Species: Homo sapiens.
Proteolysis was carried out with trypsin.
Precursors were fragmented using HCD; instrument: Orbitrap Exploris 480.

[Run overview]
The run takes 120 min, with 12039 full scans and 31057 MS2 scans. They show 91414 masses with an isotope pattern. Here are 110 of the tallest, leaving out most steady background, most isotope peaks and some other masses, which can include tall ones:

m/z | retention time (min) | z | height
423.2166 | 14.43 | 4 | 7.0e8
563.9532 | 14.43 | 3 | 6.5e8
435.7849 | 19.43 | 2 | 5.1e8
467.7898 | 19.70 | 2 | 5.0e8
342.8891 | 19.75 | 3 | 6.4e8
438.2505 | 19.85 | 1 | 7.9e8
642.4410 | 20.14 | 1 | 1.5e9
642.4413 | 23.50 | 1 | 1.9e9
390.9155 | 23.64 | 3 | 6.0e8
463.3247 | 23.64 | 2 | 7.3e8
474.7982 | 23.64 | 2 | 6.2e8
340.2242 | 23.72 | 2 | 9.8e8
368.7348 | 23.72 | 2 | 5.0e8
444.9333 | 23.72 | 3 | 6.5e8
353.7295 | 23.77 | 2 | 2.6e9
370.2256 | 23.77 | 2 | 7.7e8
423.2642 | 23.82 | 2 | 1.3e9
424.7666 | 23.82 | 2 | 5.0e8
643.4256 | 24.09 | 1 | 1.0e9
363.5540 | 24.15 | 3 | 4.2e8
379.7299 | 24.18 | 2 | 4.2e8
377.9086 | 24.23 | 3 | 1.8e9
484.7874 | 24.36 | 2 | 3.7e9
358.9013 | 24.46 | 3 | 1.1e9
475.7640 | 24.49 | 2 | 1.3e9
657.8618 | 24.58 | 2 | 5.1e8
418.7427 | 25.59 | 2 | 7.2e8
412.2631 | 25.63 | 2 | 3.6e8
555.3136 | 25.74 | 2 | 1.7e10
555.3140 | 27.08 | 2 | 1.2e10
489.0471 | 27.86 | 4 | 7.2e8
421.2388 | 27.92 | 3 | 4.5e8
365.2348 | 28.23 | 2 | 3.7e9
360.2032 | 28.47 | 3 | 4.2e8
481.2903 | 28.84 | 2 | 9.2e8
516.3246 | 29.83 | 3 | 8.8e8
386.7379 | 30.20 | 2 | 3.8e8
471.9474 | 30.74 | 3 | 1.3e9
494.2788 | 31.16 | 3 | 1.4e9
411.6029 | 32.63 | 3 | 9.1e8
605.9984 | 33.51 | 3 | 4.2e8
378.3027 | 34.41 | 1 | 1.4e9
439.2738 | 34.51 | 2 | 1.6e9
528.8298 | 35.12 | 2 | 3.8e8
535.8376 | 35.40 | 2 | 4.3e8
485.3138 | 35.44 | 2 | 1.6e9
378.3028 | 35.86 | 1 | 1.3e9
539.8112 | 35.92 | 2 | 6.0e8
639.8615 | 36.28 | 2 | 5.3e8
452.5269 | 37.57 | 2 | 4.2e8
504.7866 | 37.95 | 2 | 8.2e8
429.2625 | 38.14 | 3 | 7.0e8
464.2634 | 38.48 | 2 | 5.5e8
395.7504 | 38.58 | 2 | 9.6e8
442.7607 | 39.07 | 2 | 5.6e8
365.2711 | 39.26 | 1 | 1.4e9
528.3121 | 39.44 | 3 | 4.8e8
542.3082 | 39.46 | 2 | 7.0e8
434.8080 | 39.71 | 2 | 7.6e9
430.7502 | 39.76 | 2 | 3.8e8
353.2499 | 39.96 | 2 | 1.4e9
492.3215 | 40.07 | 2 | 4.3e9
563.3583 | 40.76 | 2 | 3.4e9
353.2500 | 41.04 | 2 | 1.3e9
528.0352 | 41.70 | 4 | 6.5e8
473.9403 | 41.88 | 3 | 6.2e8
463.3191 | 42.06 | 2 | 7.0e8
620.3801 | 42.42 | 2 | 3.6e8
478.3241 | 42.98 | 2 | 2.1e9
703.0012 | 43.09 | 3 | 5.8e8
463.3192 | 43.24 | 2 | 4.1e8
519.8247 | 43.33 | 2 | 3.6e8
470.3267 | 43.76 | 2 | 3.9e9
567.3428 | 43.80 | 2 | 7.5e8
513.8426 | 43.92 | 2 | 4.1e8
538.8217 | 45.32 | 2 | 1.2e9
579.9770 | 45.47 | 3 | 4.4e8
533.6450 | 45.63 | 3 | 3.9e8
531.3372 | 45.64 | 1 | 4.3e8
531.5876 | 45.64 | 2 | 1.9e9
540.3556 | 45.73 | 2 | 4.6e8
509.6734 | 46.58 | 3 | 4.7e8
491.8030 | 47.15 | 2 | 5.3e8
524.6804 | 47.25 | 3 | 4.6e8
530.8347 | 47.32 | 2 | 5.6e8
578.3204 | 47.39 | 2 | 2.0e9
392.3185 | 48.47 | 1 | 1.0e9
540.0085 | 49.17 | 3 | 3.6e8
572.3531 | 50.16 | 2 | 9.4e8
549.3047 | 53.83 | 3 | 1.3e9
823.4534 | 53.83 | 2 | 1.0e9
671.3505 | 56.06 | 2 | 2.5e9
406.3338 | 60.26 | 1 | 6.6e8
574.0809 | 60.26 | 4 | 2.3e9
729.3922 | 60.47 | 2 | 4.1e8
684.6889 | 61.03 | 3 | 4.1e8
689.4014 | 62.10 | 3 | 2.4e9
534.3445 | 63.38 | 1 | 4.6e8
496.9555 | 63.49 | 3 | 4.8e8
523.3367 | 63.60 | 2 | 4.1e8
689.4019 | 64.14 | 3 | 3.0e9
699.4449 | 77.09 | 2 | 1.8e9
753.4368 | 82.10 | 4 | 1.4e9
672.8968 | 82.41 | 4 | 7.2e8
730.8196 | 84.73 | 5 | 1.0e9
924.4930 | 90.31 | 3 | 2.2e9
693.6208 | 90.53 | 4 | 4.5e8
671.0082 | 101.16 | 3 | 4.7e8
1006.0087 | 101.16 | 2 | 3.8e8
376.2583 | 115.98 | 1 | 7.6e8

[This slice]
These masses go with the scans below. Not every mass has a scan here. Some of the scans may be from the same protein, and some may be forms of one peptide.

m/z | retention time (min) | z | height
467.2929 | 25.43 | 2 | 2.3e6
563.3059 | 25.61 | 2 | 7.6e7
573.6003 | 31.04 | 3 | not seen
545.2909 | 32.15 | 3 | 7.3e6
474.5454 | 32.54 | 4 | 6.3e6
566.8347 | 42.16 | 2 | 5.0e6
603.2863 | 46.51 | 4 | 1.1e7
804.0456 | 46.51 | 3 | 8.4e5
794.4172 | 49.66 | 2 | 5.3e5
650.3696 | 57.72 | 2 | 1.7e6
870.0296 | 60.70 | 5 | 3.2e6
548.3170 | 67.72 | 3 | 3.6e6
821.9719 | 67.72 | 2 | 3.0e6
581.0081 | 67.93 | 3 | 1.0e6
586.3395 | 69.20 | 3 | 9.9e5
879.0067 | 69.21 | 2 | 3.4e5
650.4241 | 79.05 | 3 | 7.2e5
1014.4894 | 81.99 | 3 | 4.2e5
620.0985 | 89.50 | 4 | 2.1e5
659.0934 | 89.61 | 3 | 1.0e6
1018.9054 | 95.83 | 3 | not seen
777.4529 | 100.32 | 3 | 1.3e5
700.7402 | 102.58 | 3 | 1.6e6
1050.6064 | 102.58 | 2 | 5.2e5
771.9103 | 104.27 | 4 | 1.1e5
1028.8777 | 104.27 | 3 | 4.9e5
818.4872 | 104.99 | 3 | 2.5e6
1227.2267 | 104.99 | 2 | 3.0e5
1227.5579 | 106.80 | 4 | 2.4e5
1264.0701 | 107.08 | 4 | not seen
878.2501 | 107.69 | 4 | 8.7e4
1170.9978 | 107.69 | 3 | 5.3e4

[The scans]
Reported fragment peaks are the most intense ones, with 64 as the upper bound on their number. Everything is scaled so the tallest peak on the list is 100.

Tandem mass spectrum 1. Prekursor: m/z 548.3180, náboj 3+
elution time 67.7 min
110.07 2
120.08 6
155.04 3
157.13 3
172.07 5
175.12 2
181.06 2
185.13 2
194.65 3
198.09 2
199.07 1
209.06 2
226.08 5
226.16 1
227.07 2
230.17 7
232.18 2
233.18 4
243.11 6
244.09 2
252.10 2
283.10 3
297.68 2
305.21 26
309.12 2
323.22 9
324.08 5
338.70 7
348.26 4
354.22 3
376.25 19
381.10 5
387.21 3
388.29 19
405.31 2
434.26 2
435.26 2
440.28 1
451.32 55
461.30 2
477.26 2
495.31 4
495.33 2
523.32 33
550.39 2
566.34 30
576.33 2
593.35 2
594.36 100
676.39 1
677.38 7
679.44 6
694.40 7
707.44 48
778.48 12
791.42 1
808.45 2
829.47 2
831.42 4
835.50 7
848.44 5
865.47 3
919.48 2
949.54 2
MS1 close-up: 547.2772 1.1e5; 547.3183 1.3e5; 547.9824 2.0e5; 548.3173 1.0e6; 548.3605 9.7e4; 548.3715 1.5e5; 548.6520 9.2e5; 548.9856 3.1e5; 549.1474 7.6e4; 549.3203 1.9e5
Call: [TMTpro]-AFALAGNQDK[TMTpro]
ID confidence: high, 99%
Lower-ranked matches: none close
Protein: Alpha-2-macroglobulin (A2M, P01023)
Explained peaks: immonium F at 120.08, AL-CO internal at 157.13, GN internal at 172.07, AL internal at 185.13, y1(2+) at 226.16, NQ internal at 243.11, QD internal at 244.09, whole tag at 305.21, y3-H2O(2+) at 338.70, a1 at 348.26, b1 at 376.25, y1 at 451.32, a2 at 495.33, b2 at 523.32, y2 at 566.34, b3 at 594.36, y3-H2O at 676.39, y3-NH3 at 677.38, a4 at 679.44, y3 at 694.40, b4 at 707.44, b5 at 778.48, y4-NH3 at 791.42, y4 at 808.45, b6 at 835.50, y5-NH3 at 848.44, y5 at 865.47, y6-NH3 at 919.48, b7 at 949.54

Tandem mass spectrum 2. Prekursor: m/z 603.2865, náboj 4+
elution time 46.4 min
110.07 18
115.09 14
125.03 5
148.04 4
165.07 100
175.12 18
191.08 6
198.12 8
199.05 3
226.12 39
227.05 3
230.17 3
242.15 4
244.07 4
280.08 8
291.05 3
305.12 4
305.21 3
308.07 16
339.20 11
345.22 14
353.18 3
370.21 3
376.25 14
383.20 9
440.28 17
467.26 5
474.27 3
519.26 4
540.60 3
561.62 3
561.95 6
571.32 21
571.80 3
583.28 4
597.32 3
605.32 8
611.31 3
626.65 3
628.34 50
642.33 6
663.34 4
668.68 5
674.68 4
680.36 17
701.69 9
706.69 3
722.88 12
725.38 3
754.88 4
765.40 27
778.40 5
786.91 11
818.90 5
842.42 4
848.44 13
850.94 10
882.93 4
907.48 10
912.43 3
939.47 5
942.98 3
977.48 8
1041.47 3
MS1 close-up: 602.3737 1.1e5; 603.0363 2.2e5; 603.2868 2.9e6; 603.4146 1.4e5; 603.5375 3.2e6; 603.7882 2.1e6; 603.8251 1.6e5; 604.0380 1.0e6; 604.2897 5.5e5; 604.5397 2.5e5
Call: [TMTpro]-M[Oxidation]C[Carbamidomethyl]PQLQQYEM[Oxidation]HGPEGLR
ID confidence: high, 99%
Lower-ranked matches: none close
Protein: Alpha-2-macroglobulin (A2M, P01023)
Explained peaks: immonium H at 110.07, y1 at 175.12, whole tag at 305.21, PQL internal at 339.20, y3 at 345.22, QLQ internal at 370.21, y7(2+) at 383.20, PQLQ internal at 467.26, y4 at 474.27, y5 at 571.32, y6-NH3 at 611.31, y6 at 628.34, y7 at 765.40, y8-CH4SO at 848.44, y8 at 912.43, y9-CH4SO at 977.48, y9 at 1041.47

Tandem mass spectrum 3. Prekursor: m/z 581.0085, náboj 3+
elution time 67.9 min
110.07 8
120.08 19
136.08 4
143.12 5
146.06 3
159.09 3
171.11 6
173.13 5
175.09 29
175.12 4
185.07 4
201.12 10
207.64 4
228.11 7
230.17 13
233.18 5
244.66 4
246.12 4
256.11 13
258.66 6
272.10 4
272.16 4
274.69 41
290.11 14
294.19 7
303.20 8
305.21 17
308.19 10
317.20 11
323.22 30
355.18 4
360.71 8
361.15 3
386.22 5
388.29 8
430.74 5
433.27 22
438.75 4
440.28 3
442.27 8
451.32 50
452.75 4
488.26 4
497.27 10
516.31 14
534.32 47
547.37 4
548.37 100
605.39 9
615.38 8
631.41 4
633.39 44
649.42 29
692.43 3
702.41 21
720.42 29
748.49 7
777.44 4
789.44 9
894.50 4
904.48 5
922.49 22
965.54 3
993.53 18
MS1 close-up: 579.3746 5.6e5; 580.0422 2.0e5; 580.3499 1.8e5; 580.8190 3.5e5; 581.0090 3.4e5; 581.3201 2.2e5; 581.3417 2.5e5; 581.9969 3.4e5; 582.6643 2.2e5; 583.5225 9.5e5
Call: [TMTpro]-QTVSW[Oxidation]AVTPK[TMTpro]
ID confidence: fairly high, 90%
Lower-ranked matches: none close
Protein: Alpha-2-macroglobulin (A2M, P01023)
Explained peaks: AV-CO internal at 143.12, immonium W at 159.09, AV internal at 171.11, TV-CO internal at 173.13, TV internal at 201.12, SW[Oxidation]-H2O internal at 272.10, AVT internal at 272.16, y2(2+) at 274.69, SW[Oxidation] internal at 290.11, whole tag at 305.21, SW[Oxidation]A internal at 361.15, b1 at 433.27, y1 at 451.32, b2-H2O at 516.31, b2 at 534.32, y2 at 548.37, a3 at 605.39, b3-H2O at 615.38, y3-H2O at 631.41, b3 at 633.39, y3 at 649.42, a4 at 692.43, b4-H2O at 702.41, b4 at 720.42, y4 at 748.49, a5 at 894.50, b5-H2O at 904.48, b5 at 922.49, a6 at 965.54, b6 at 993.53

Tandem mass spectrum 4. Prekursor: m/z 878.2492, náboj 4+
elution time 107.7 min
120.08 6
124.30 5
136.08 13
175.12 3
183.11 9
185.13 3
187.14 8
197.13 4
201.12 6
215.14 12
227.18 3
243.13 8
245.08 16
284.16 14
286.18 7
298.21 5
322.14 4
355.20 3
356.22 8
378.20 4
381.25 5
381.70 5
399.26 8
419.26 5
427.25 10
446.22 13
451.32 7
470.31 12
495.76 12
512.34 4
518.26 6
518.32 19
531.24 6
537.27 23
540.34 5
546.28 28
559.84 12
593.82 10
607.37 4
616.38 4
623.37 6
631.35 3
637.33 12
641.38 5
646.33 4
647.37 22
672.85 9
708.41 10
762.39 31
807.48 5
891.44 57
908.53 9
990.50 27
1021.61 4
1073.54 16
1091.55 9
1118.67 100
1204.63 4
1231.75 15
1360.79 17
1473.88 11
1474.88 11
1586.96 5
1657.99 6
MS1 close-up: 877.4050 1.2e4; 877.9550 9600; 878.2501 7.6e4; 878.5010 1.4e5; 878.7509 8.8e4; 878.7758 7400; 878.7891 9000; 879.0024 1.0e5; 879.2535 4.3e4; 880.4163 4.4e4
Call: [TMTpro]-GGVEDEVTLSAYITIALLEIPLTVTHPVVR
ID confidence: high, 99%
Lower-ranked matches: none close
Protein: Alpha-2-macroglobulin (A2M, P01023)
Explained peaks: immonium Y at 136.08, y1 at 175.12, VT-H2O internal at 183.11, IA internal at 185.13, TL-CO internal at 187.14, PV internal at 197.13, VT internal at 201.12, TL internal at 215.14, LL internal at 227.18, LE internal at 243.13, ED internal at 245.08, TIA internal at 286.18, IAL internal at 298.21, SAY internal at 322.14, LLE internal at 356.22, YIT internal at 378.20, ITIA internal at 399.26, b2 at 419.26, ALLE internal at 427.25, y4 at 470.31, b3 at 518.32, y10(2+) at 559.84, y5 at 607.37, y11(2+) at 616.38, b4 at 647.37, y6 at 708.41, b5 at 762.39, y7 at 807.48, b6 at 891.44, y8 at 908.53, b7 at 990.50, y9 at 1021.61, b8-H2O at 1073.54, b8 at 1091.55, y10 at 1118.67, b9 at 1204.63, y11 at 1231.75, y12 at 1360.79, y13 at 1473.88, y13 M+1 at 1474.88, y14 at 1586.96, y15 at 1657.99

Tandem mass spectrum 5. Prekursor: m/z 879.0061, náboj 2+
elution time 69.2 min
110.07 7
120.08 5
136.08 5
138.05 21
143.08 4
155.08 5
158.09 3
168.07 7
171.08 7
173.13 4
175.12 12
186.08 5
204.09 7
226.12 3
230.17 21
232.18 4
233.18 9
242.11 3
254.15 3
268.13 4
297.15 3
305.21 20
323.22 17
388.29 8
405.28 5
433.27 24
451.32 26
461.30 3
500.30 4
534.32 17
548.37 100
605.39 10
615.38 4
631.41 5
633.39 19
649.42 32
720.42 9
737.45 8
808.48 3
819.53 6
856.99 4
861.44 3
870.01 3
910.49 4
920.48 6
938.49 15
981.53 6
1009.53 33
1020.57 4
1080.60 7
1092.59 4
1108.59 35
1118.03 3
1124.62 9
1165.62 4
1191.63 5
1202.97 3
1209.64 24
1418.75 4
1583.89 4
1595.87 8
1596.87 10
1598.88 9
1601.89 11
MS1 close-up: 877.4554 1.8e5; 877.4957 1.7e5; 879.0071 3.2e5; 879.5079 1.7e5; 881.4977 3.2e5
Relative to scan 3, the neutral mass is about 15.99 Da heavier. Shared peaks include that scan's b1, b2, b3, b4, y1, y2 and y3. Shifted by that mass: scan 3's b5 to 938.49, b6 to 1009.53.
Call: [TMTpro]-QTVSW[Dioxidation]AVTPK[TMTpro]
ID confidence: fairly high, 90%
Lower-ranked matches: none close
Protein: Alpha-2-macroglobulin (A2M, P01023)
Explained peaks: whole tag at 305.21, a1 at 405.28, b1 at 433.27, y1 at 451.32, b2 at 534.32, y2 at 548.37, a3 at 605.39, b3-H2O at 615.38, y3-H2O at 631.41, b3 at 633.39, y3 at 649.42, b4 at 720.42, y5 at 819.53, p-H2O(2+) at 870.01, a5 at 910.49, b5-H2O at 920.48, b5 at 938.49, a6 at 981.53, b6 at 1009.53, y6-NH3 at 1020.57, a7 at 1080.60, b7 at 1108.59, y7 at 1124.62, b8-H2O at 1191.63, b8 at 1209.64

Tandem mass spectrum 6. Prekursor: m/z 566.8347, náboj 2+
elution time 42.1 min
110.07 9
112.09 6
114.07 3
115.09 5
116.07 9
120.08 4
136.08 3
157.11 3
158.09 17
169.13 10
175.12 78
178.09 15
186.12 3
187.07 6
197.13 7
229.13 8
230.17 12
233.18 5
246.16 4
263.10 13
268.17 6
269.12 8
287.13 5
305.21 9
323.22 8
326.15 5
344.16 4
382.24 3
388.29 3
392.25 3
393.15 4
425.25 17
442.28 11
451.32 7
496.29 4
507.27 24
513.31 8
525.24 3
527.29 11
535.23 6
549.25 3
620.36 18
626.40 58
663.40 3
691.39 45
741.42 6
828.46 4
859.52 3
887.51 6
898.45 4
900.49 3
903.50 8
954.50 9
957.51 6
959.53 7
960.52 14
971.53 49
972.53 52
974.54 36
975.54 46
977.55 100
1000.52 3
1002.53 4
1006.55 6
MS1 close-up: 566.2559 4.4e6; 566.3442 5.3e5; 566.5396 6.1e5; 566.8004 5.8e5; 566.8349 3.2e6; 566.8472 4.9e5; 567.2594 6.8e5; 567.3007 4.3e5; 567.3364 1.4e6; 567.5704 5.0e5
Call: [TMTpro]-SDIAPVAR
ID confidence: high, 99%
Lower-ranked matches: none close
Protein: Alpha-2-macroglobulin (A2M, P01023)
Explained peaks: immonium R-NH3 at 112.09, y1-H2O at 157.11, y1-NH3 at 158.09, y1 at 175.12, y2-NH3 at 229.13, y2 at 246.16, APV internal at 268.17, whole tag at 305.21, b1 at 392.25, y4-NH3 at 425.25, y4 at 442.28, y5-NH3 at 496.29, b2 at 507.27, y5 at 513.31, b3 at 620.36, y6 at 626.40, a4 at 663.40, b4 at 691.39, y7 at 741.42, a6 at 859.52, b6 at 887.51

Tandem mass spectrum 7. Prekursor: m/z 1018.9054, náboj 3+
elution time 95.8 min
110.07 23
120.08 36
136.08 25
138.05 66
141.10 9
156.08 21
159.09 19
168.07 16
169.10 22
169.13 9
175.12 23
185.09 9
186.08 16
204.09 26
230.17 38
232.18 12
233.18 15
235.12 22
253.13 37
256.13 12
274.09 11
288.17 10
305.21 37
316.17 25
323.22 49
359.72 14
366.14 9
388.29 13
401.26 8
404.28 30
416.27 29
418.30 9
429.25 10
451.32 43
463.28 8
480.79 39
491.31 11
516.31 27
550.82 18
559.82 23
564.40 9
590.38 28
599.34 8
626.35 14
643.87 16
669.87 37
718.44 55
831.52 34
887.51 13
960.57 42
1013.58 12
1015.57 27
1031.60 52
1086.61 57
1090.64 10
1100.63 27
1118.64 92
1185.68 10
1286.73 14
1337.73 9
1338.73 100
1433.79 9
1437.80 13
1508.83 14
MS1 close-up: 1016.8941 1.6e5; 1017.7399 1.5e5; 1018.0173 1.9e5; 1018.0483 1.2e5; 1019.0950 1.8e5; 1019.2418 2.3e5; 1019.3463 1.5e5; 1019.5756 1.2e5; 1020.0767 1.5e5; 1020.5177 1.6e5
Call: [TMTpro]-VSVQLEASPAFLAVPVEK[TMTpro]EQAPH
ID confidence: high, 99%
Lower-ranked matches: none close
Protein: Alpha-2-macroglobulin (A2M, P01023)
Explained peaks: immonium H at 110.07, immonium F at 120.08, PA-CO internal at 141.10, y1 at 156.08, PA internal at 169.10, SP internal at 185.09, y2-H2O at 235.12, y2 at 253.13, ASP internal at 256.13, whole tag at 305.21, PAF internal at 316.17, b1 at 404.28, PAFL internal at 429.25, b2 at 491.31, b3 at 590.38, y9(2+) at 669.87, b4 at 718.44, b5 at 831.52, PVEK[TMTpro]E internal at 887.51, b6 at 960.57, y6 at 1013.58, PVEK[TMTpro]EQ internal at 1015.57, b7 at 1031.60, a8 at 1090.64, b8-H2O at 1100.63, b8 at 1118.64, b10 at 1286.73, y9 at 1338.73, b11 at 1433.79, y10 at 1437.80, y11 at 1508.83

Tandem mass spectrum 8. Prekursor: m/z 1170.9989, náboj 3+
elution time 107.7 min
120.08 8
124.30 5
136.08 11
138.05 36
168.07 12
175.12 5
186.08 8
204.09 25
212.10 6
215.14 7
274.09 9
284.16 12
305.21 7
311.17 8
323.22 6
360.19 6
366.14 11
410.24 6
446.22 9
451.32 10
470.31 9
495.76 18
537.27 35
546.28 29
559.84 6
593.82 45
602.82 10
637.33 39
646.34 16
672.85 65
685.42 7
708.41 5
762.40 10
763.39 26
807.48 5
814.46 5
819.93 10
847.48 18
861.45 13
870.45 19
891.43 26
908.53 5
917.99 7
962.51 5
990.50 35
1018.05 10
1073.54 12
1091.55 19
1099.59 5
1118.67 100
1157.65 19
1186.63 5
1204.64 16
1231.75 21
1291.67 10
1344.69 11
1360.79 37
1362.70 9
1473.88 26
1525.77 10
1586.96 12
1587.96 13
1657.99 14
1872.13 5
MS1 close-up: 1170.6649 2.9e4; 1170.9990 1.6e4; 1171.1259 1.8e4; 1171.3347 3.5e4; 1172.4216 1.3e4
Call: [TMTpro]-GGVEDEVTLSAYITIALLEIPLTVTHPVVR selected as M+1
ID confidence: high, 99%
Lower-ranked matches: none close
Protein: Alpha-2-macroglobulin (A2M, P01023)
Explained peaks: immonium Y at 136.08, y1 at 175.12, TL internal at 215.14, whole tag at 305.21, y4 at 470.31, y10(2+) at 559.84, y6 at 708.41, b5 at 762.40, y7 at 807.48, b6 at 891.43, y8 at 908.53, a7 at 962.51, b7 at 990.50, b8-H2O at 1073.54, b8 at 1091.55, y10 at 1118.67, b9-H2O at 1186.63, b9 at 1204.64, y11 at 1231.75, b10 at 1291.67, b11-H2O at 1344.69, y12 at 1360.79, b11 at 1362.70, y13 at 1473.88, b12 at 1525.77, y14 at 1586.96, y14 M+1 at 1587.96, y15 at 1657.99, y17 at 1872.13

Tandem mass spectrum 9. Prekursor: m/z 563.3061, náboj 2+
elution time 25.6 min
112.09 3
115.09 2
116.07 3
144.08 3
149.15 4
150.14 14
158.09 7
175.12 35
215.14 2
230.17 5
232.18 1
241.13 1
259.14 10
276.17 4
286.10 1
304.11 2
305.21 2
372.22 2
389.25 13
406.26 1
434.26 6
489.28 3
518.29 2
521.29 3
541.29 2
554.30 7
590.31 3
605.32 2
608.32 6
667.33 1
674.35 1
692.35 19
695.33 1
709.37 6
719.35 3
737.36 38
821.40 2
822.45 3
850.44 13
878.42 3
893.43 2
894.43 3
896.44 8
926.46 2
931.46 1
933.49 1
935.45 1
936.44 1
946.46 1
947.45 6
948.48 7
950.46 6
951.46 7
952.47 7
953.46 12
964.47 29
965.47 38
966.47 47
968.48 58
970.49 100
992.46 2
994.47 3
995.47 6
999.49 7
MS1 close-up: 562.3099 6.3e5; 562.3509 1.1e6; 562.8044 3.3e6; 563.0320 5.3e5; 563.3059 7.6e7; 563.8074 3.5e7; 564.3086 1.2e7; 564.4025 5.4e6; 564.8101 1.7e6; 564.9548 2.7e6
Call: [TMTpro]-Q[Deamidated]SSEITR
ID confidence: high, 99%
Lower-ranked matches: none close
Protein: Alpha-2-macroglobulin (A2M, P01023)
Explained peaks: immonium R-NH3 at 112.09, y1-NH3 at 158.09, y1 at 175.12, y2-NH3 at 259.14, y2 at 276.17, SSE-H2O internal at 286.10, SSE internal at 304.11, whole tag at 305.21, y3-NH3 at 372.22, y3 at 389.25, a1 at 406.26, b1 at 434.26, y4 at 518.29, b2 at 521.29, p-H2O(2+) at 554.30, b3-H2O at 590.31, y5 at 605.32, b3 at 608.32, y6-H2O at 674.35, y6 at 692.35, a4 at 709.37, b4-H2O at 719.35, b4 at 737.36, a5 at 822.45, b5 at 850.44

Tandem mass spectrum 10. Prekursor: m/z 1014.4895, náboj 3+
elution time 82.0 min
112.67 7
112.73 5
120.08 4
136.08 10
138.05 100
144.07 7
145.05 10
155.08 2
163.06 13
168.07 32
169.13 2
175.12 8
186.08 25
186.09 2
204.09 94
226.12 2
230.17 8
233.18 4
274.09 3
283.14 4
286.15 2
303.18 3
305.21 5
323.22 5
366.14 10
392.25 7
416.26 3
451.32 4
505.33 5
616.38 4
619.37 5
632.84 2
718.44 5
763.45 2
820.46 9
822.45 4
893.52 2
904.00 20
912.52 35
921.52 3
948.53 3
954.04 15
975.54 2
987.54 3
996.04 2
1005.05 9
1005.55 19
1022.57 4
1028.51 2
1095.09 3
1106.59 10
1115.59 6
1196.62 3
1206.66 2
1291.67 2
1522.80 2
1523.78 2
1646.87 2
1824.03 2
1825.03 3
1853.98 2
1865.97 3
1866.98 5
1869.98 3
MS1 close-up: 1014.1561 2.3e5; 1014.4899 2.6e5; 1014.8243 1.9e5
Call: [TMTpro]-SIN[Glycan:HexNAc2Hex5]VTGQGFSLIQR selected as M+1
ID confidence: fairly high, 90%
Lower-ranked matches: none close
Protein: Plexin-B2 (PLXNB2, O15031)
Explained peaks: immonium F at 120.08, oxonium HexNAc fragment at 138.05, oxonium HexNAc fragment at 144.07, oxonium HexNAc-2H2O at 168.07, y1 at 175.12, oxonium HexNAc-H2O at 186.08, GQ internal at 186.09, oxonium HexNAc at 204.09, y2-NH3 at 286.15, y2 at 303.18, whole tag at 305.21, oxonium HexHexNAc at 366.14, b1 at 392.25, y3 at 416.26, b2 at 505.33, y5 at 616.38, b3 at 619.37, b4 at 718.44, y6 at 763.45, y7 at 820.46, Y0(2+) at 912.52, y8 at 948.53, b7-NH3 at 987.54, y9 at 1005.55, y10 at 1106.59, Y2(2+) at 1115.59, Y3(2+) at 1196.62, Y0 at 1824.03, Y0 M+1 at 1825.03

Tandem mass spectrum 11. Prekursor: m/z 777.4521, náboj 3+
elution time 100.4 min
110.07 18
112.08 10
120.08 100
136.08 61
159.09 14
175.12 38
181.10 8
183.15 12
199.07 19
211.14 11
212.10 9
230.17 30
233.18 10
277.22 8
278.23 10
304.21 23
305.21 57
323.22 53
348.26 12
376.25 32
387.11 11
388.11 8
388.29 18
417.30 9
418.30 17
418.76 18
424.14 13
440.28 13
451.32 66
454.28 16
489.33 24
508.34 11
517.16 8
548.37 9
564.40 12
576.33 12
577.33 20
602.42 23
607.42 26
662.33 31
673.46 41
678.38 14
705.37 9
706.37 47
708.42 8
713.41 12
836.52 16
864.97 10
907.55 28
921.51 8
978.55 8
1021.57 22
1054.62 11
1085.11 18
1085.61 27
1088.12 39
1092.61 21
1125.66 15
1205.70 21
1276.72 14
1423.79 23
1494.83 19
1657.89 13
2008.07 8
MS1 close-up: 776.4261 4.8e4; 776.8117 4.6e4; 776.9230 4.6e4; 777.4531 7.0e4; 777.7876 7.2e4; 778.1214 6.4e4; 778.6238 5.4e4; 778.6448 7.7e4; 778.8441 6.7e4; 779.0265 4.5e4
Call: [TMTpro]-ALLAYAFALAGNQDK[TMTpro]R
ID confidence: high, 99%
Lower-ranked matches: none close
Protein: Alpha-2-macroglobulin (A2M, P01023)
Explained peaks: immonium F at 120.08, immonium Y at 136.08, y1 at 175.12, y2(2+) at 304.21, whole tag at 305.21, a1 at 348.26, b1 at 376.25, b2 at 489.33, b3 at 602.42, y2 at 607.42, b4 at 673.46, b5 at 836.52, y13(2+) at 864.97, b6 at 907.55, y14(2+) at 921.51, y6 at 1021.57, b7 at 1054.62, y7 at 1092.61, b8 at 1125.66, y8 at 1205.70, y9 at 1276.72, y10 at 1423.79, y11 at 1494.83, y12 at 1657.89

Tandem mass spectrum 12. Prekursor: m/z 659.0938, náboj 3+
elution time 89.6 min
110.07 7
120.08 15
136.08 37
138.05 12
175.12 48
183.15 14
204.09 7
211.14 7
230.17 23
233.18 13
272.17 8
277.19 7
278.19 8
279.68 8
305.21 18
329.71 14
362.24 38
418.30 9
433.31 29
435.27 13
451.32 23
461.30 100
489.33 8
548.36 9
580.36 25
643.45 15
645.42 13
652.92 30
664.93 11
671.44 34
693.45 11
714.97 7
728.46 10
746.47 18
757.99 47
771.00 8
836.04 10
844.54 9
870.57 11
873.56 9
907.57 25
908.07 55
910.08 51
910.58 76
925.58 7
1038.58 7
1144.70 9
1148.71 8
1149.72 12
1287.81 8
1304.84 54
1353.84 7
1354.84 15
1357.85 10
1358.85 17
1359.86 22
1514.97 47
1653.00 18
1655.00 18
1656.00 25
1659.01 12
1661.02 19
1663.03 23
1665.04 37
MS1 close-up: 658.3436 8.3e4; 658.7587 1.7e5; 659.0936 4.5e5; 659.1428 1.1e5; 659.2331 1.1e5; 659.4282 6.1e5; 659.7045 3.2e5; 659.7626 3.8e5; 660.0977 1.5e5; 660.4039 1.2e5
Call: no confident match

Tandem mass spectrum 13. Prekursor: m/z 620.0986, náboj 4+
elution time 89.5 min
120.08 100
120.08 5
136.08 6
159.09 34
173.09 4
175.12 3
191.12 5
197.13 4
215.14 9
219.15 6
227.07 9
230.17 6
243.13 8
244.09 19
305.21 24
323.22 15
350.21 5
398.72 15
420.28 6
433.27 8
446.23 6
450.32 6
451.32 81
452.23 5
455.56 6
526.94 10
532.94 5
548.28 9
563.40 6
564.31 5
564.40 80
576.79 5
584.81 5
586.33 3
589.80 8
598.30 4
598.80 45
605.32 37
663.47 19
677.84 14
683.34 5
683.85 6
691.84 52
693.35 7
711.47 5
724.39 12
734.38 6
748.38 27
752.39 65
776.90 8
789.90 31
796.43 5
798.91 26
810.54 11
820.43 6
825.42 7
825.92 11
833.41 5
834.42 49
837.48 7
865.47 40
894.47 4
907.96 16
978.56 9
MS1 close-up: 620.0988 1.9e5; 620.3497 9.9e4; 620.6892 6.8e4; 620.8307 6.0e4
Call: [TMTpro]-YGRN[Deamidated]QGNTWLTAFVLK[TMTpro]
ID confidence: fairly high, 95%
Lower-ranked matches: none close
Protein: Alpha-2-macroglobulin (A2M, P01023) (or a close relative)
Explained peaks: immonium F at 120.08, immonium Y at 136.08, immonium W at 159.09, TA internal at 173.09, LT-H2O internal at 197.13, LT internal at 215.14, N[Deamidated]Q internal at 244.09, whole tag at 305.21, b4(2+) at 398.72, y1 at 451.32, b7(2+) at 548.28, y2 at 564.40, b8-H2O(2+) at 589.80, b8(2+) at 598.80, y3 at 663.47, b9(2+) at 691.84, b10(2+) at 748.38, b11-H2O(2+) at 789.90, b4 at 796.43, b11(2+) at 798.91, y4 at 810.54, b12-H2O(2+) at 825.42, b12-H2O(2+) M+1 at 825.92, b12(2+) at 834.42, b13(2+) at 907.96

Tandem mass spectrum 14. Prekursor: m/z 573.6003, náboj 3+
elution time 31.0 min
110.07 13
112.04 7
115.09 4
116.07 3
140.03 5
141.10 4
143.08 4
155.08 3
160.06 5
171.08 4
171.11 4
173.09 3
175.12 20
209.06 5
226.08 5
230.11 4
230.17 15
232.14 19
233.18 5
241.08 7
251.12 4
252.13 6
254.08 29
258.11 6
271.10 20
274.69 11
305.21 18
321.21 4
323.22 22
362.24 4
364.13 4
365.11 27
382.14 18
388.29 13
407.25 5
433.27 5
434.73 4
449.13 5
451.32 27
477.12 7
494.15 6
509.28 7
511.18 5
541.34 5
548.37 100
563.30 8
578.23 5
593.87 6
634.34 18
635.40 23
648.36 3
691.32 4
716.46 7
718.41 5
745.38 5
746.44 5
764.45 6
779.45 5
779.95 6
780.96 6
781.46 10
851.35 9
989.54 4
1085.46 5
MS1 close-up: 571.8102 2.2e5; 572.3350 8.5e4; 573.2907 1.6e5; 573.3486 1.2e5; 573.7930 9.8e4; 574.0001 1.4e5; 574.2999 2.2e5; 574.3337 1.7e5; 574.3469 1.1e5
Call: [TMTpro]-EQ[Deamidated]APHC[Carbamidomethyl]IC[Carbamidomethyl]AN[Deamidated]GR
ID confidence: high, 98%
Lower-ranked matches: none close
Protein: Alpha-2-macroglobulin (A2M, P01023)
Explained peaks: immonium H at 110.07, y1 at 175.12, y2 at 232.14, whole tag at 305.21, b5(2+) at 434.73, b2 at 563.30, y5 at 578.23, b3 at 634.34, y6 at 691.32, y7 at 851.35, y9 at 1085.46

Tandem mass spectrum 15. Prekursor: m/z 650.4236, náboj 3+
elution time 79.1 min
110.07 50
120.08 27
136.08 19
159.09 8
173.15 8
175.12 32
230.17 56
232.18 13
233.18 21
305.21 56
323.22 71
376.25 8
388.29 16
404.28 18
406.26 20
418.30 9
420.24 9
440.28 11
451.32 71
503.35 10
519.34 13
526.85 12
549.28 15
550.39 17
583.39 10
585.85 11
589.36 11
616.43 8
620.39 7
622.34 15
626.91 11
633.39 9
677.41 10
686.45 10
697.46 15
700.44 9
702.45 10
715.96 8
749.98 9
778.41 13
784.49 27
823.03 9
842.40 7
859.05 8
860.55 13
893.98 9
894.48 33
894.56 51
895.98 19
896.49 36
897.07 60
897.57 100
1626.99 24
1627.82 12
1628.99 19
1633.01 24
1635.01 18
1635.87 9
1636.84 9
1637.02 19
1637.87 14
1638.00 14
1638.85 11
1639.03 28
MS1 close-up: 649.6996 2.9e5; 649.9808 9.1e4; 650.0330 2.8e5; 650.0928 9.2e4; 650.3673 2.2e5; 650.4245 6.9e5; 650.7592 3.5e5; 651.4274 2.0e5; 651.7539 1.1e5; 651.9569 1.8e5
Call: [TMTpro]-TITK[TMTpro]LSFVK[TMTpro]
ID confidence: high, 99%
Lower-ranked matches: none close
Protein: Alpha-2-macroglobulin (A2M, P01023)
Explained peaks: immonium F at 120.08, whole tag at 305.21, b1 at 406.26, y5-H2O(2+) at 440.28, y1 at 451.32, b2 at 519.34, b4(2+) at 526.85, y2 at 550.39, b5(2+) at 583.39, b3 at 620.39, b6(2+) at 626.91, y3 at 697.46, b7(2+) at 700.44, y7(2+) at 715.96, b8(2+) at 749.98, y4 at 784.49, y5 at 897.57

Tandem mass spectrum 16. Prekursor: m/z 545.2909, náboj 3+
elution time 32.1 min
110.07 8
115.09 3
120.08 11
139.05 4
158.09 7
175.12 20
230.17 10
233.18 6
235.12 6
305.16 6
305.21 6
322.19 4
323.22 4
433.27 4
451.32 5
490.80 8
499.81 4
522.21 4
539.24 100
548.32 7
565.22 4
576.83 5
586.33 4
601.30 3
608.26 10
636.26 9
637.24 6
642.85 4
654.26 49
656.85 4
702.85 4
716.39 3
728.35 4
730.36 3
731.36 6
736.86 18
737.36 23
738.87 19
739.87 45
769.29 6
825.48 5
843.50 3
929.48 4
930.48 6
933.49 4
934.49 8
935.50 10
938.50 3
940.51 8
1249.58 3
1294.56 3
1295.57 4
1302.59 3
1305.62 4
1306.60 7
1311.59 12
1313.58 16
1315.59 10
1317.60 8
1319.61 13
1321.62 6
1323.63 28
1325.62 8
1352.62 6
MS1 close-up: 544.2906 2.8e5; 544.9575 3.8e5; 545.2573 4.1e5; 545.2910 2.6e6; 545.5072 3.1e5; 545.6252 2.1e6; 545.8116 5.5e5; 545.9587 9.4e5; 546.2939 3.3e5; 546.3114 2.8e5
Call: [TMTpro]-QK[TMTpro]DN[Deamidated]GC[Carbamidomethyl]FR
ID confidence: high, 99%
Lower-ranked matches: none close
Protein: Alpha-2-macroglobulin (A2M, P01023) (or a close relative)
Explained peaks: immonium F at 120.08, y1-NH3 at 158.09, y1 at 175.12, y2-NH3 at 305.16, whole tag at 305.21, y2 at 322.19, b1 at 433.27, b3(2+) at 490.80, y4-NH3 at 522.21, y4 at 539.24, b4(2+) at 548.32, b5(2+) at 576.83, y7(2+) at 601.30, y5-NH3 at 637.24, y5 at 654.26, b6(2+) at 656.85, y6 at 769.29

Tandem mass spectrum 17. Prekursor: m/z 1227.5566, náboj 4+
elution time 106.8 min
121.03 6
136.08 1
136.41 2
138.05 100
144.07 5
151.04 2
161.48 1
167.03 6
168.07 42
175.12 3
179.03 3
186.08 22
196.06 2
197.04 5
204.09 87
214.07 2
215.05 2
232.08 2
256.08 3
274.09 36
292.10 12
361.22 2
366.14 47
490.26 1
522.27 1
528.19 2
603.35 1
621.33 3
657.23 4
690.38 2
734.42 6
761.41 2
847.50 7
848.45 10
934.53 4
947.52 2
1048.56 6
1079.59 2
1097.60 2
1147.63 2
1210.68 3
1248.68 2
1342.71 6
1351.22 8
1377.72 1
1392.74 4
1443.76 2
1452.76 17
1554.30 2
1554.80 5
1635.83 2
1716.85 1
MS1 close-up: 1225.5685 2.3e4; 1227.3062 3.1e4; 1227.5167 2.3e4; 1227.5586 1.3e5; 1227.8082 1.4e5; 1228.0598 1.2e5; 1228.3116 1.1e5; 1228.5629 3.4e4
Call: [TMTpro]-GC[Carbamidomethyl]VLLSYLN[Glycan:HexNAc4Hex5NeuAc2]ETVTVSASLESVR selected as M+1
ID confidence: fairly high, 90%
Lower-ranked matches: none close
Protein: Alpha-2-macroglobulin (A2M, P01023)
Explained peaks: immonium Y at 136.08, oxonium HexNAc fragment at 138.05, oxonium HexNAc fragment at 144.07, oxonium HexNAc-2H2O at 168.07, y1 at 175.12, oxonium HexNAc-H2O at 186.08, oxonium HexNAc at 204.09, oxonium NeuAc-H2O at 274.09, oxonium NeuAc at 292.10, y3 at 361.22, oxonium HexHexNAc at 366.14, y4 at 490.26, b2 at 522.27, oxonium Hex2HexNAc at 528.19, y5 at 603.35, b3 at 621.33, oxonium HexHexNAcNeuAc at 657.23, y6 at 690.38, b4 at 734.42, y7 at 761.41, b5 at 847.50, y8 at 848.45, b6 at 934.53, y9 at 947.52, y10 at 1048.56, b7-H2O at 1079.59, b7 at 1097.60, y11 at 1147.63, b8 at 1210.68, y12 at 1248.68, Y0(2+) at 1351.22, y13 at 1377.72, Y1(2+) at 1452.76, Y2(2+) at 1554.30, b11 at 1554.80

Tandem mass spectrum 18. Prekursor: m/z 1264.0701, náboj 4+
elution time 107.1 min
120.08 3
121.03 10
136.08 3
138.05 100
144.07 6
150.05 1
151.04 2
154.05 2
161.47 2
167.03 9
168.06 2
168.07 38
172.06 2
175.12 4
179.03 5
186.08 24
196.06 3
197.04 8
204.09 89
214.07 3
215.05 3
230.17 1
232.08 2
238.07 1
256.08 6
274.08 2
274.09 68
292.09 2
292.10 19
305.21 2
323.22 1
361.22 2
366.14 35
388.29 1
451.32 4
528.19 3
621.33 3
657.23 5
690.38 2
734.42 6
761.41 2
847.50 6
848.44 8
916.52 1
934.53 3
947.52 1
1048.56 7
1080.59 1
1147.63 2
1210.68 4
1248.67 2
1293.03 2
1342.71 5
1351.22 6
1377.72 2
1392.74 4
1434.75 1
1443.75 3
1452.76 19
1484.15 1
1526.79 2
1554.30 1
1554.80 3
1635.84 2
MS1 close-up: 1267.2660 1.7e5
Call: [TMTpro]-GC[Carbamidomethyl]VLLSYLN[Glycan:HexNAc4Hex5Fuc1NeuAc2]ETVTVSASLESVR selected as M+1
ID confidence: fairly high, 90%
Lower-ranked matches: none close
Protein: Alpha-2-macroglobulin (A2M, P01023)
Explained peaks: immonium Y at 136.08, oxonium HexNAc fragment at 138.05, oxonium HexNAc fragment at 144.07, oxonium HexNAc-2H2O at 168.07, y1 at 175.12, oxonium HexNAc-H2O at 186.08, oxonium HexNAc at 204.09, oxonium NeuAc-H2O at 274.09, oxonium NeuAc at 292.10, whole tag at 305.21, y3 at 361.22, oxonium HexHexNAc at 366.14, oxonium Hex2HexNAc at 528.19, b3 at 621.33, oxonium HexHexNAcNeuAc at 657.23, y6 at 690.38, b4 at 734.42, y7 at 761.41, b5 at 847.50, y8 at 848.44, b6-H2O at 916.52, b6 at 934.53, y9 at 947.52, y10 at 1048.56, y11 at 1147.63, b8 at 1210.68, y12 at 1248.67, Y0(2+) at 1351.22, y13 at 1377.72, Y1(2+) at 1452.76, Y2(2+) at 1554.30, b11 at 1554.80

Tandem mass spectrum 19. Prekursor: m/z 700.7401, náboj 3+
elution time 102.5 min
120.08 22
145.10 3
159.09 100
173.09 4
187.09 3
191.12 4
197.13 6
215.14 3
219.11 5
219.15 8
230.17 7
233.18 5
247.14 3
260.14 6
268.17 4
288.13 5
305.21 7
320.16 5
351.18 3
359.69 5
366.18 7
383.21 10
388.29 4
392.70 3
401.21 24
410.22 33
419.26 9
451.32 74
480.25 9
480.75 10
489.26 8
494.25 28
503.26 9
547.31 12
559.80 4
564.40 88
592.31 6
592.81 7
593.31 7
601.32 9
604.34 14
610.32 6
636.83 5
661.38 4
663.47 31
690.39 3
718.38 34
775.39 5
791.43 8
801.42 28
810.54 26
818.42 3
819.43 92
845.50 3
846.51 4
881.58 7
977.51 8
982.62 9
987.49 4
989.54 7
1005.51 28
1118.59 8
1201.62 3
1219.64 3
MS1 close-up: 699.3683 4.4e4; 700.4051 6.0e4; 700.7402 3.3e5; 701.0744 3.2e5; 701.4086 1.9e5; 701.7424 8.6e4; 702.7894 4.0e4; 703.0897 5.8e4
Against scan 13, this peptide measures about 377.17 Da lighter. Shared peaks include that scan's y1, y2, y3 and y4. Moved by the same mass: that scan's b4 to 419.26 (b1 here).
Call: [TMTpro]-NQGNTWLTAFVLK[TMTpro]
ID confidence: high, 99%
Lower-ranked matches: none close
Protein: Alpha-2-macroglobulin (A2M, P01023) (or a close relative)
Explained peaks: immonium F at 120.08, TA-CO internal at 145.10, immonium W at 159.09, TA internal at 173.09, AF-CO internal at 191.12, LT-H2O internal at 197.13, LT internal at 215.14, AF internal at 219.11, FV-CO internal at 219.15, FV internal at 247.14, TW-CO internal at 260.14, TW internal at 288.13, whole tag at 305.21, TAF internal at 320.16, b1 at 419.26, y1 at 451.32, b2 at 547.31, y2 at 564.40, b3 at 604.34, y3 at 663.47, a4 at 690.39, b4 at 718.38, a5 at 791.43, b5-H2O at 801.42, y4 at 810.54, b5 at 819.43, y5 at 881.58, a6 at 977.51, y6 at 982.62, b6-H2O at 987.49, b6 at 1005.51, b7 at 1118.59, b8-H2O at 1201.62, b8 at 1219.64

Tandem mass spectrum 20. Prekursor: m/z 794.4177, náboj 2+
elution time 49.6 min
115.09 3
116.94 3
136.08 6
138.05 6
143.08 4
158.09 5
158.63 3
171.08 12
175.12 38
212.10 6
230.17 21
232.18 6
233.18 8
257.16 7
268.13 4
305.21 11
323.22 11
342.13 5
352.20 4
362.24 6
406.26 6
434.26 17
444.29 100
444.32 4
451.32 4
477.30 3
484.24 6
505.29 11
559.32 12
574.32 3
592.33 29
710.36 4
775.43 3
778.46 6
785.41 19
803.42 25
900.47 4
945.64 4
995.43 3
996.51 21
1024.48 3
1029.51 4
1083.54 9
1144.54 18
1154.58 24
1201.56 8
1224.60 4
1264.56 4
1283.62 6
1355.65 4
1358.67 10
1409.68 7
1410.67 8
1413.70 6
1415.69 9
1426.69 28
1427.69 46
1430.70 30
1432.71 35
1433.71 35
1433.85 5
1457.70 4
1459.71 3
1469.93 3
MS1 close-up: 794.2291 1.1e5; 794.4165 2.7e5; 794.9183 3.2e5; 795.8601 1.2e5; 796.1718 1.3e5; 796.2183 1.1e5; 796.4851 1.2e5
Call: [TMTpro]-EASPNPEDGIVR
ID confidence: high, 99%
Lower-ranked matches: none close
Protein: Plexin-B2 (PLXNB2, O15031)
Explained peaks: y1-NH3 at 158.09, y1 at 175.12, PN internal at 212.10, y2-NH3 at 257.16, whole tag at 305.21, PED internal at 342.13, a1 at 406.26, b1 at 434.26, y4 at 444.29, a2 at 477.30, b2 at 505.29, y5 at 559.32, b3-H2O at 574.32, b3 at 592.33, a5 at 775.43, y7 at 785.41, b5 at 803.42, b6 at 900.47, y9 at 996.51, b7 at 1029.51, y10 at 1083.54, b8 at 1144.54, y11 at 1154.58, b9 at 1201.56

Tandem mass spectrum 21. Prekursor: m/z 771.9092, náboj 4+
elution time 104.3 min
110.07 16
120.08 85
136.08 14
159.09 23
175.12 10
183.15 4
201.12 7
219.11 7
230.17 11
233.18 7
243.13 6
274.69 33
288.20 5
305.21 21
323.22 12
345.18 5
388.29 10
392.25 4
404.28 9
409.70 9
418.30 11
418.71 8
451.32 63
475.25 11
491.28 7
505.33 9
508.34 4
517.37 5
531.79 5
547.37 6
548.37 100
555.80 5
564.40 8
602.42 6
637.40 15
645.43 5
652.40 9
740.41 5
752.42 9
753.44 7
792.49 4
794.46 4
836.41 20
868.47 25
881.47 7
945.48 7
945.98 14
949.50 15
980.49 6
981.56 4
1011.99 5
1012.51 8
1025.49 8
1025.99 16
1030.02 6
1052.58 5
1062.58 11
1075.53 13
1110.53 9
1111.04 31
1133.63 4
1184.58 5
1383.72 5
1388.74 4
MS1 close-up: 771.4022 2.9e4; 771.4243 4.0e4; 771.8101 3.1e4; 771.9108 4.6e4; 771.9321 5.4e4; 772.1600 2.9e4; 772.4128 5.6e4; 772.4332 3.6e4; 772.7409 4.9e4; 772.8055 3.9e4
Call: [TMTpro]-SLFTDLEAEN[Deamidated]DVLHC[Carbamidomethyl]VAFAVPK[TMTpro]
ID confidence: fairly high, 90%
Lower-ranked matches: none close
Protein: Alpha-2-macroglobulin (A2M, P01023)
Explained peaks: immonium H at 110.07, immonium F at 120.08, AF internal at 219.11, LE internal at 243.13, y2(2+) at 274.69, whole tag at 305.21, b1 at 392.25, y1 at 451.32, b2 at 505.33, y2 at 548.37, b3 at 652.40, b4 at 753.44, b5 at 868.47, b14(2+) at 945.48, b14(2+) M+1 at 945.98, b6 at 981.56, b15(2+) at 1025.49, b15(2+) M+1 at 1025.99

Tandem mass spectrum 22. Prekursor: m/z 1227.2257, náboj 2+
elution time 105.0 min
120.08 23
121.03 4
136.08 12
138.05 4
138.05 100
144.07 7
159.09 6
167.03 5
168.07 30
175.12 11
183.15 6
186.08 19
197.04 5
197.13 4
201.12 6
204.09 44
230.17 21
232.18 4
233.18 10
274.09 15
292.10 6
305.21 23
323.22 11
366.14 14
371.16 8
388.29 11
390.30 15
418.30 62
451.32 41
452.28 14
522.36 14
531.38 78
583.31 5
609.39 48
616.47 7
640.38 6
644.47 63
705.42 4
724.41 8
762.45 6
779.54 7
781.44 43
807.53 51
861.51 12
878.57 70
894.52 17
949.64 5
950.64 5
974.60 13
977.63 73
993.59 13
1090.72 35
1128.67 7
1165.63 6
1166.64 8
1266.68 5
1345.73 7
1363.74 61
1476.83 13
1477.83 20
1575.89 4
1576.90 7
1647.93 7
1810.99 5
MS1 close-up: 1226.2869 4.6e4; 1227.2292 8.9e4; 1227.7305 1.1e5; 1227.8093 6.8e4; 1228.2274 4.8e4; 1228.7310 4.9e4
Call: [TMTpro]-LLIYAVLPTGDVIGDSAK[TMTpro]
ID confidence: high, 99%
Lower-ranked matches: none close
Protein: Alpha-2-macroglobulin (A2M, P01023)
Explained peaks: immonium Y at 136.08, whole tag at 305.21, PTGD internal at 371.16, a1 at 390.30, b1 at 418.30, y1 at 451.32, y2 at 522.36, b2 at 531.38, PTGDVI internal at 583.31, y3 at 609.39, a3 at 616.47, b3 at 644.47, y4 at 724.41, a4 at 779.54, y5 at 781.44, b4 at 807.53, b5 at 878.57, y6 at 894.52, a6 at 949.64, a6 M+1 at 950.64, b6 at 977.63, y7 at 993.59, b7 at 1090.72, y9 at 1165.63, y9 M+1 at 1166.64, y10 at 1266.68, y11-H2O at 1345.73, y11 at 1363.74, y12 at 1476.83, y12 M+1 at 1477.83, y13 at 1575.89, y13 M+1 at 1576.90

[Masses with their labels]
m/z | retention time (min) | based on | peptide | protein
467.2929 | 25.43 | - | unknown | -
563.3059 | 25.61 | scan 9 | [TMTpro]-Q[Deamidated]SSEITR | A2M
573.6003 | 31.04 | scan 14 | [TMTpro]-EQ[Deamidated]APHC[Carbamidomethyl]IC[Carbamidomethyl]AN[Deamidated]GR | A2M
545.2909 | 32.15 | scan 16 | [TMTpro]-QK[TMTpro]DN[Deamidated]GC[Carbamidomethyl]FR | A2M (or a close relative)
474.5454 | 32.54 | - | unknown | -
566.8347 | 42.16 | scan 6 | [TMTpro]-SDIAPVAR | A2M
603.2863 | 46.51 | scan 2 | [TMTpro]-M[Oxidation]C[Carbamidomethyl]PQLQQYEM[Oxidation]HGPEGLR | A2M
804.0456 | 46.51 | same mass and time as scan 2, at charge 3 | [TMTpro]-M[Oxidation]C[Carbamidomethyl]PQLQQYEM[Oxidation]HGPEGLR | A2M
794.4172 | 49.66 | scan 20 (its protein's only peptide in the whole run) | [TMTpro]-EASPNPEDGIVR | PLXNB2 (rests on one peptide)
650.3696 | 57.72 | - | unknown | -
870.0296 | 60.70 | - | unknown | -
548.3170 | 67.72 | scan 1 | [TMTpro]-AFALAGNQDK[TMTpro] | A2M
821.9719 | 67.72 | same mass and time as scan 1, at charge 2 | [TMTpro]-AFALAGNQDK[TMTpro] | A2M
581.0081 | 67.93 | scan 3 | [TMTpro]-QTVSW[Oxidation]AVTPK[TMTpro] | A2M
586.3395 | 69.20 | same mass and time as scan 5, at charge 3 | [TMTpro]-QTVSW[Dioxidation]AVTPK[TMTpro] | A2M
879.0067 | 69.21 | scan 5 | [TMTpro]-QTVSW[Dioxidation]AVTPK[TMTpro] | A2M
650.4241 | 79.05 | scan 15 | [TMTpro]-TITK[TMTpro]LSFVK[TMTpro] | A2M
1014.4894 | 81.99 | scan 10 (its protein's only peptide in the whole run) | [TMTpro]-SIN[Glycan:HexNAc2Hex5]VTGQGFSLIQR selected as M+1 | PLXNB2 (rests on one peptide)
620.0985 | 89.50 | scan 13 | [TMTpro]-YGRN[Deamidated]QGNTWLTAFVLK[TMTpro] | A2M (or a close relative)
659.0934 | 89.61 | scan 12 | unknown | -
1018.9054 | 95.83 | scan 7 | [TMTpro]-VSVQLEASPAFLAVPVEK[TMTpro]EQAPH | A2M
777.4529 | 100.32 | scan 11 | [TMTpro]-ALLAYAFALAGNQDK[TMTpro]R | A2M
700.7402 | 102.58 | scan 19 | [TMTpro]-NQGNTWLTAFVLK[TMTpro] | A2M (or a close relative)
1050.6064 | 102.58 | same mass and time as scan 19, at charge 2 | [TMTpro]-NQGNTWLTAFVLK[TMTpro] | A2M (or a close relative)
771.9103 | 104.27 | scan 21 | [TMTpro]-SLFTDLEAEN[Deamidated]DVLHC[Carbamidomethyl]VAFAVPK[TMTpro] | A2M
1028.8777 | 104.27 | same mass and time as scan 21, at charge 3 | [TMTpro]-SLFTDLEAEN[Deamidated]DVLHC[Carbamidomethyl]VAFAVPK[TMTpro] | A2M
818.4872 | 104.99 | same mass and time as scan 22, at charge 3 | [TMTpro]-LLIYAVLPTGDVIGDSAK[TMTpro] | A2M
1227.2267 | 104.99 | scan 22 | [TMTpro]-LLIYAVLPTGDVIGDSAK[TMTpro] | A2M
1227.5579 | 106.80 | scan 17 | [TMTpro]-GC[Carbamidomethyl]VLLSYLN[Glycan:HexNAc4Hex5NeuAc2]ETVTVSASLESVR selected as M+1 | A2M
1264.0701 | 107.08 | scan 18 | [TMTpro]-GC[Carbamidomethyl]VLLSYLN[Glycan:HexNAc4Hex5Fuc1NeuAc2]ETVTVSASLESVR selected as M+1 | A2M
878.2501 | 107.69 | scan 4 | [TMTpro]-GGVEDEVTLSAYITIALLEIPLTVTHPVVR | A2M
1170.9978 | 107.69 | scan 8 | [TMTpro]-GGVEDEVTLSAYITIALLEIPLTVTHPVVR selected as M+1 | A2M

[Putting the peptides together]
- Scans 1, 2, 3, 4, 5, 6, 7, 8, 9, 11, 13, 14, 15, 16, 17, 18, 19, 21 and 22: 16 peptides of Alpha-2-macroglobulin (A2M, P01023). These scans cover residues 47-68, 72-93, 339-354, 532-557, 688-704, 824-863, 1032-1047, 1074-1081, 1093-1122 and 1148-1163 of its 1474 residues. 3 of the peptides could also come from a close relative.
- Scans 10 and 20: 2 peptides of Plexin-B2 (PLXNB2, O15031). These scans cover residues 648-659 and 1000-1013 of its 1838 residues.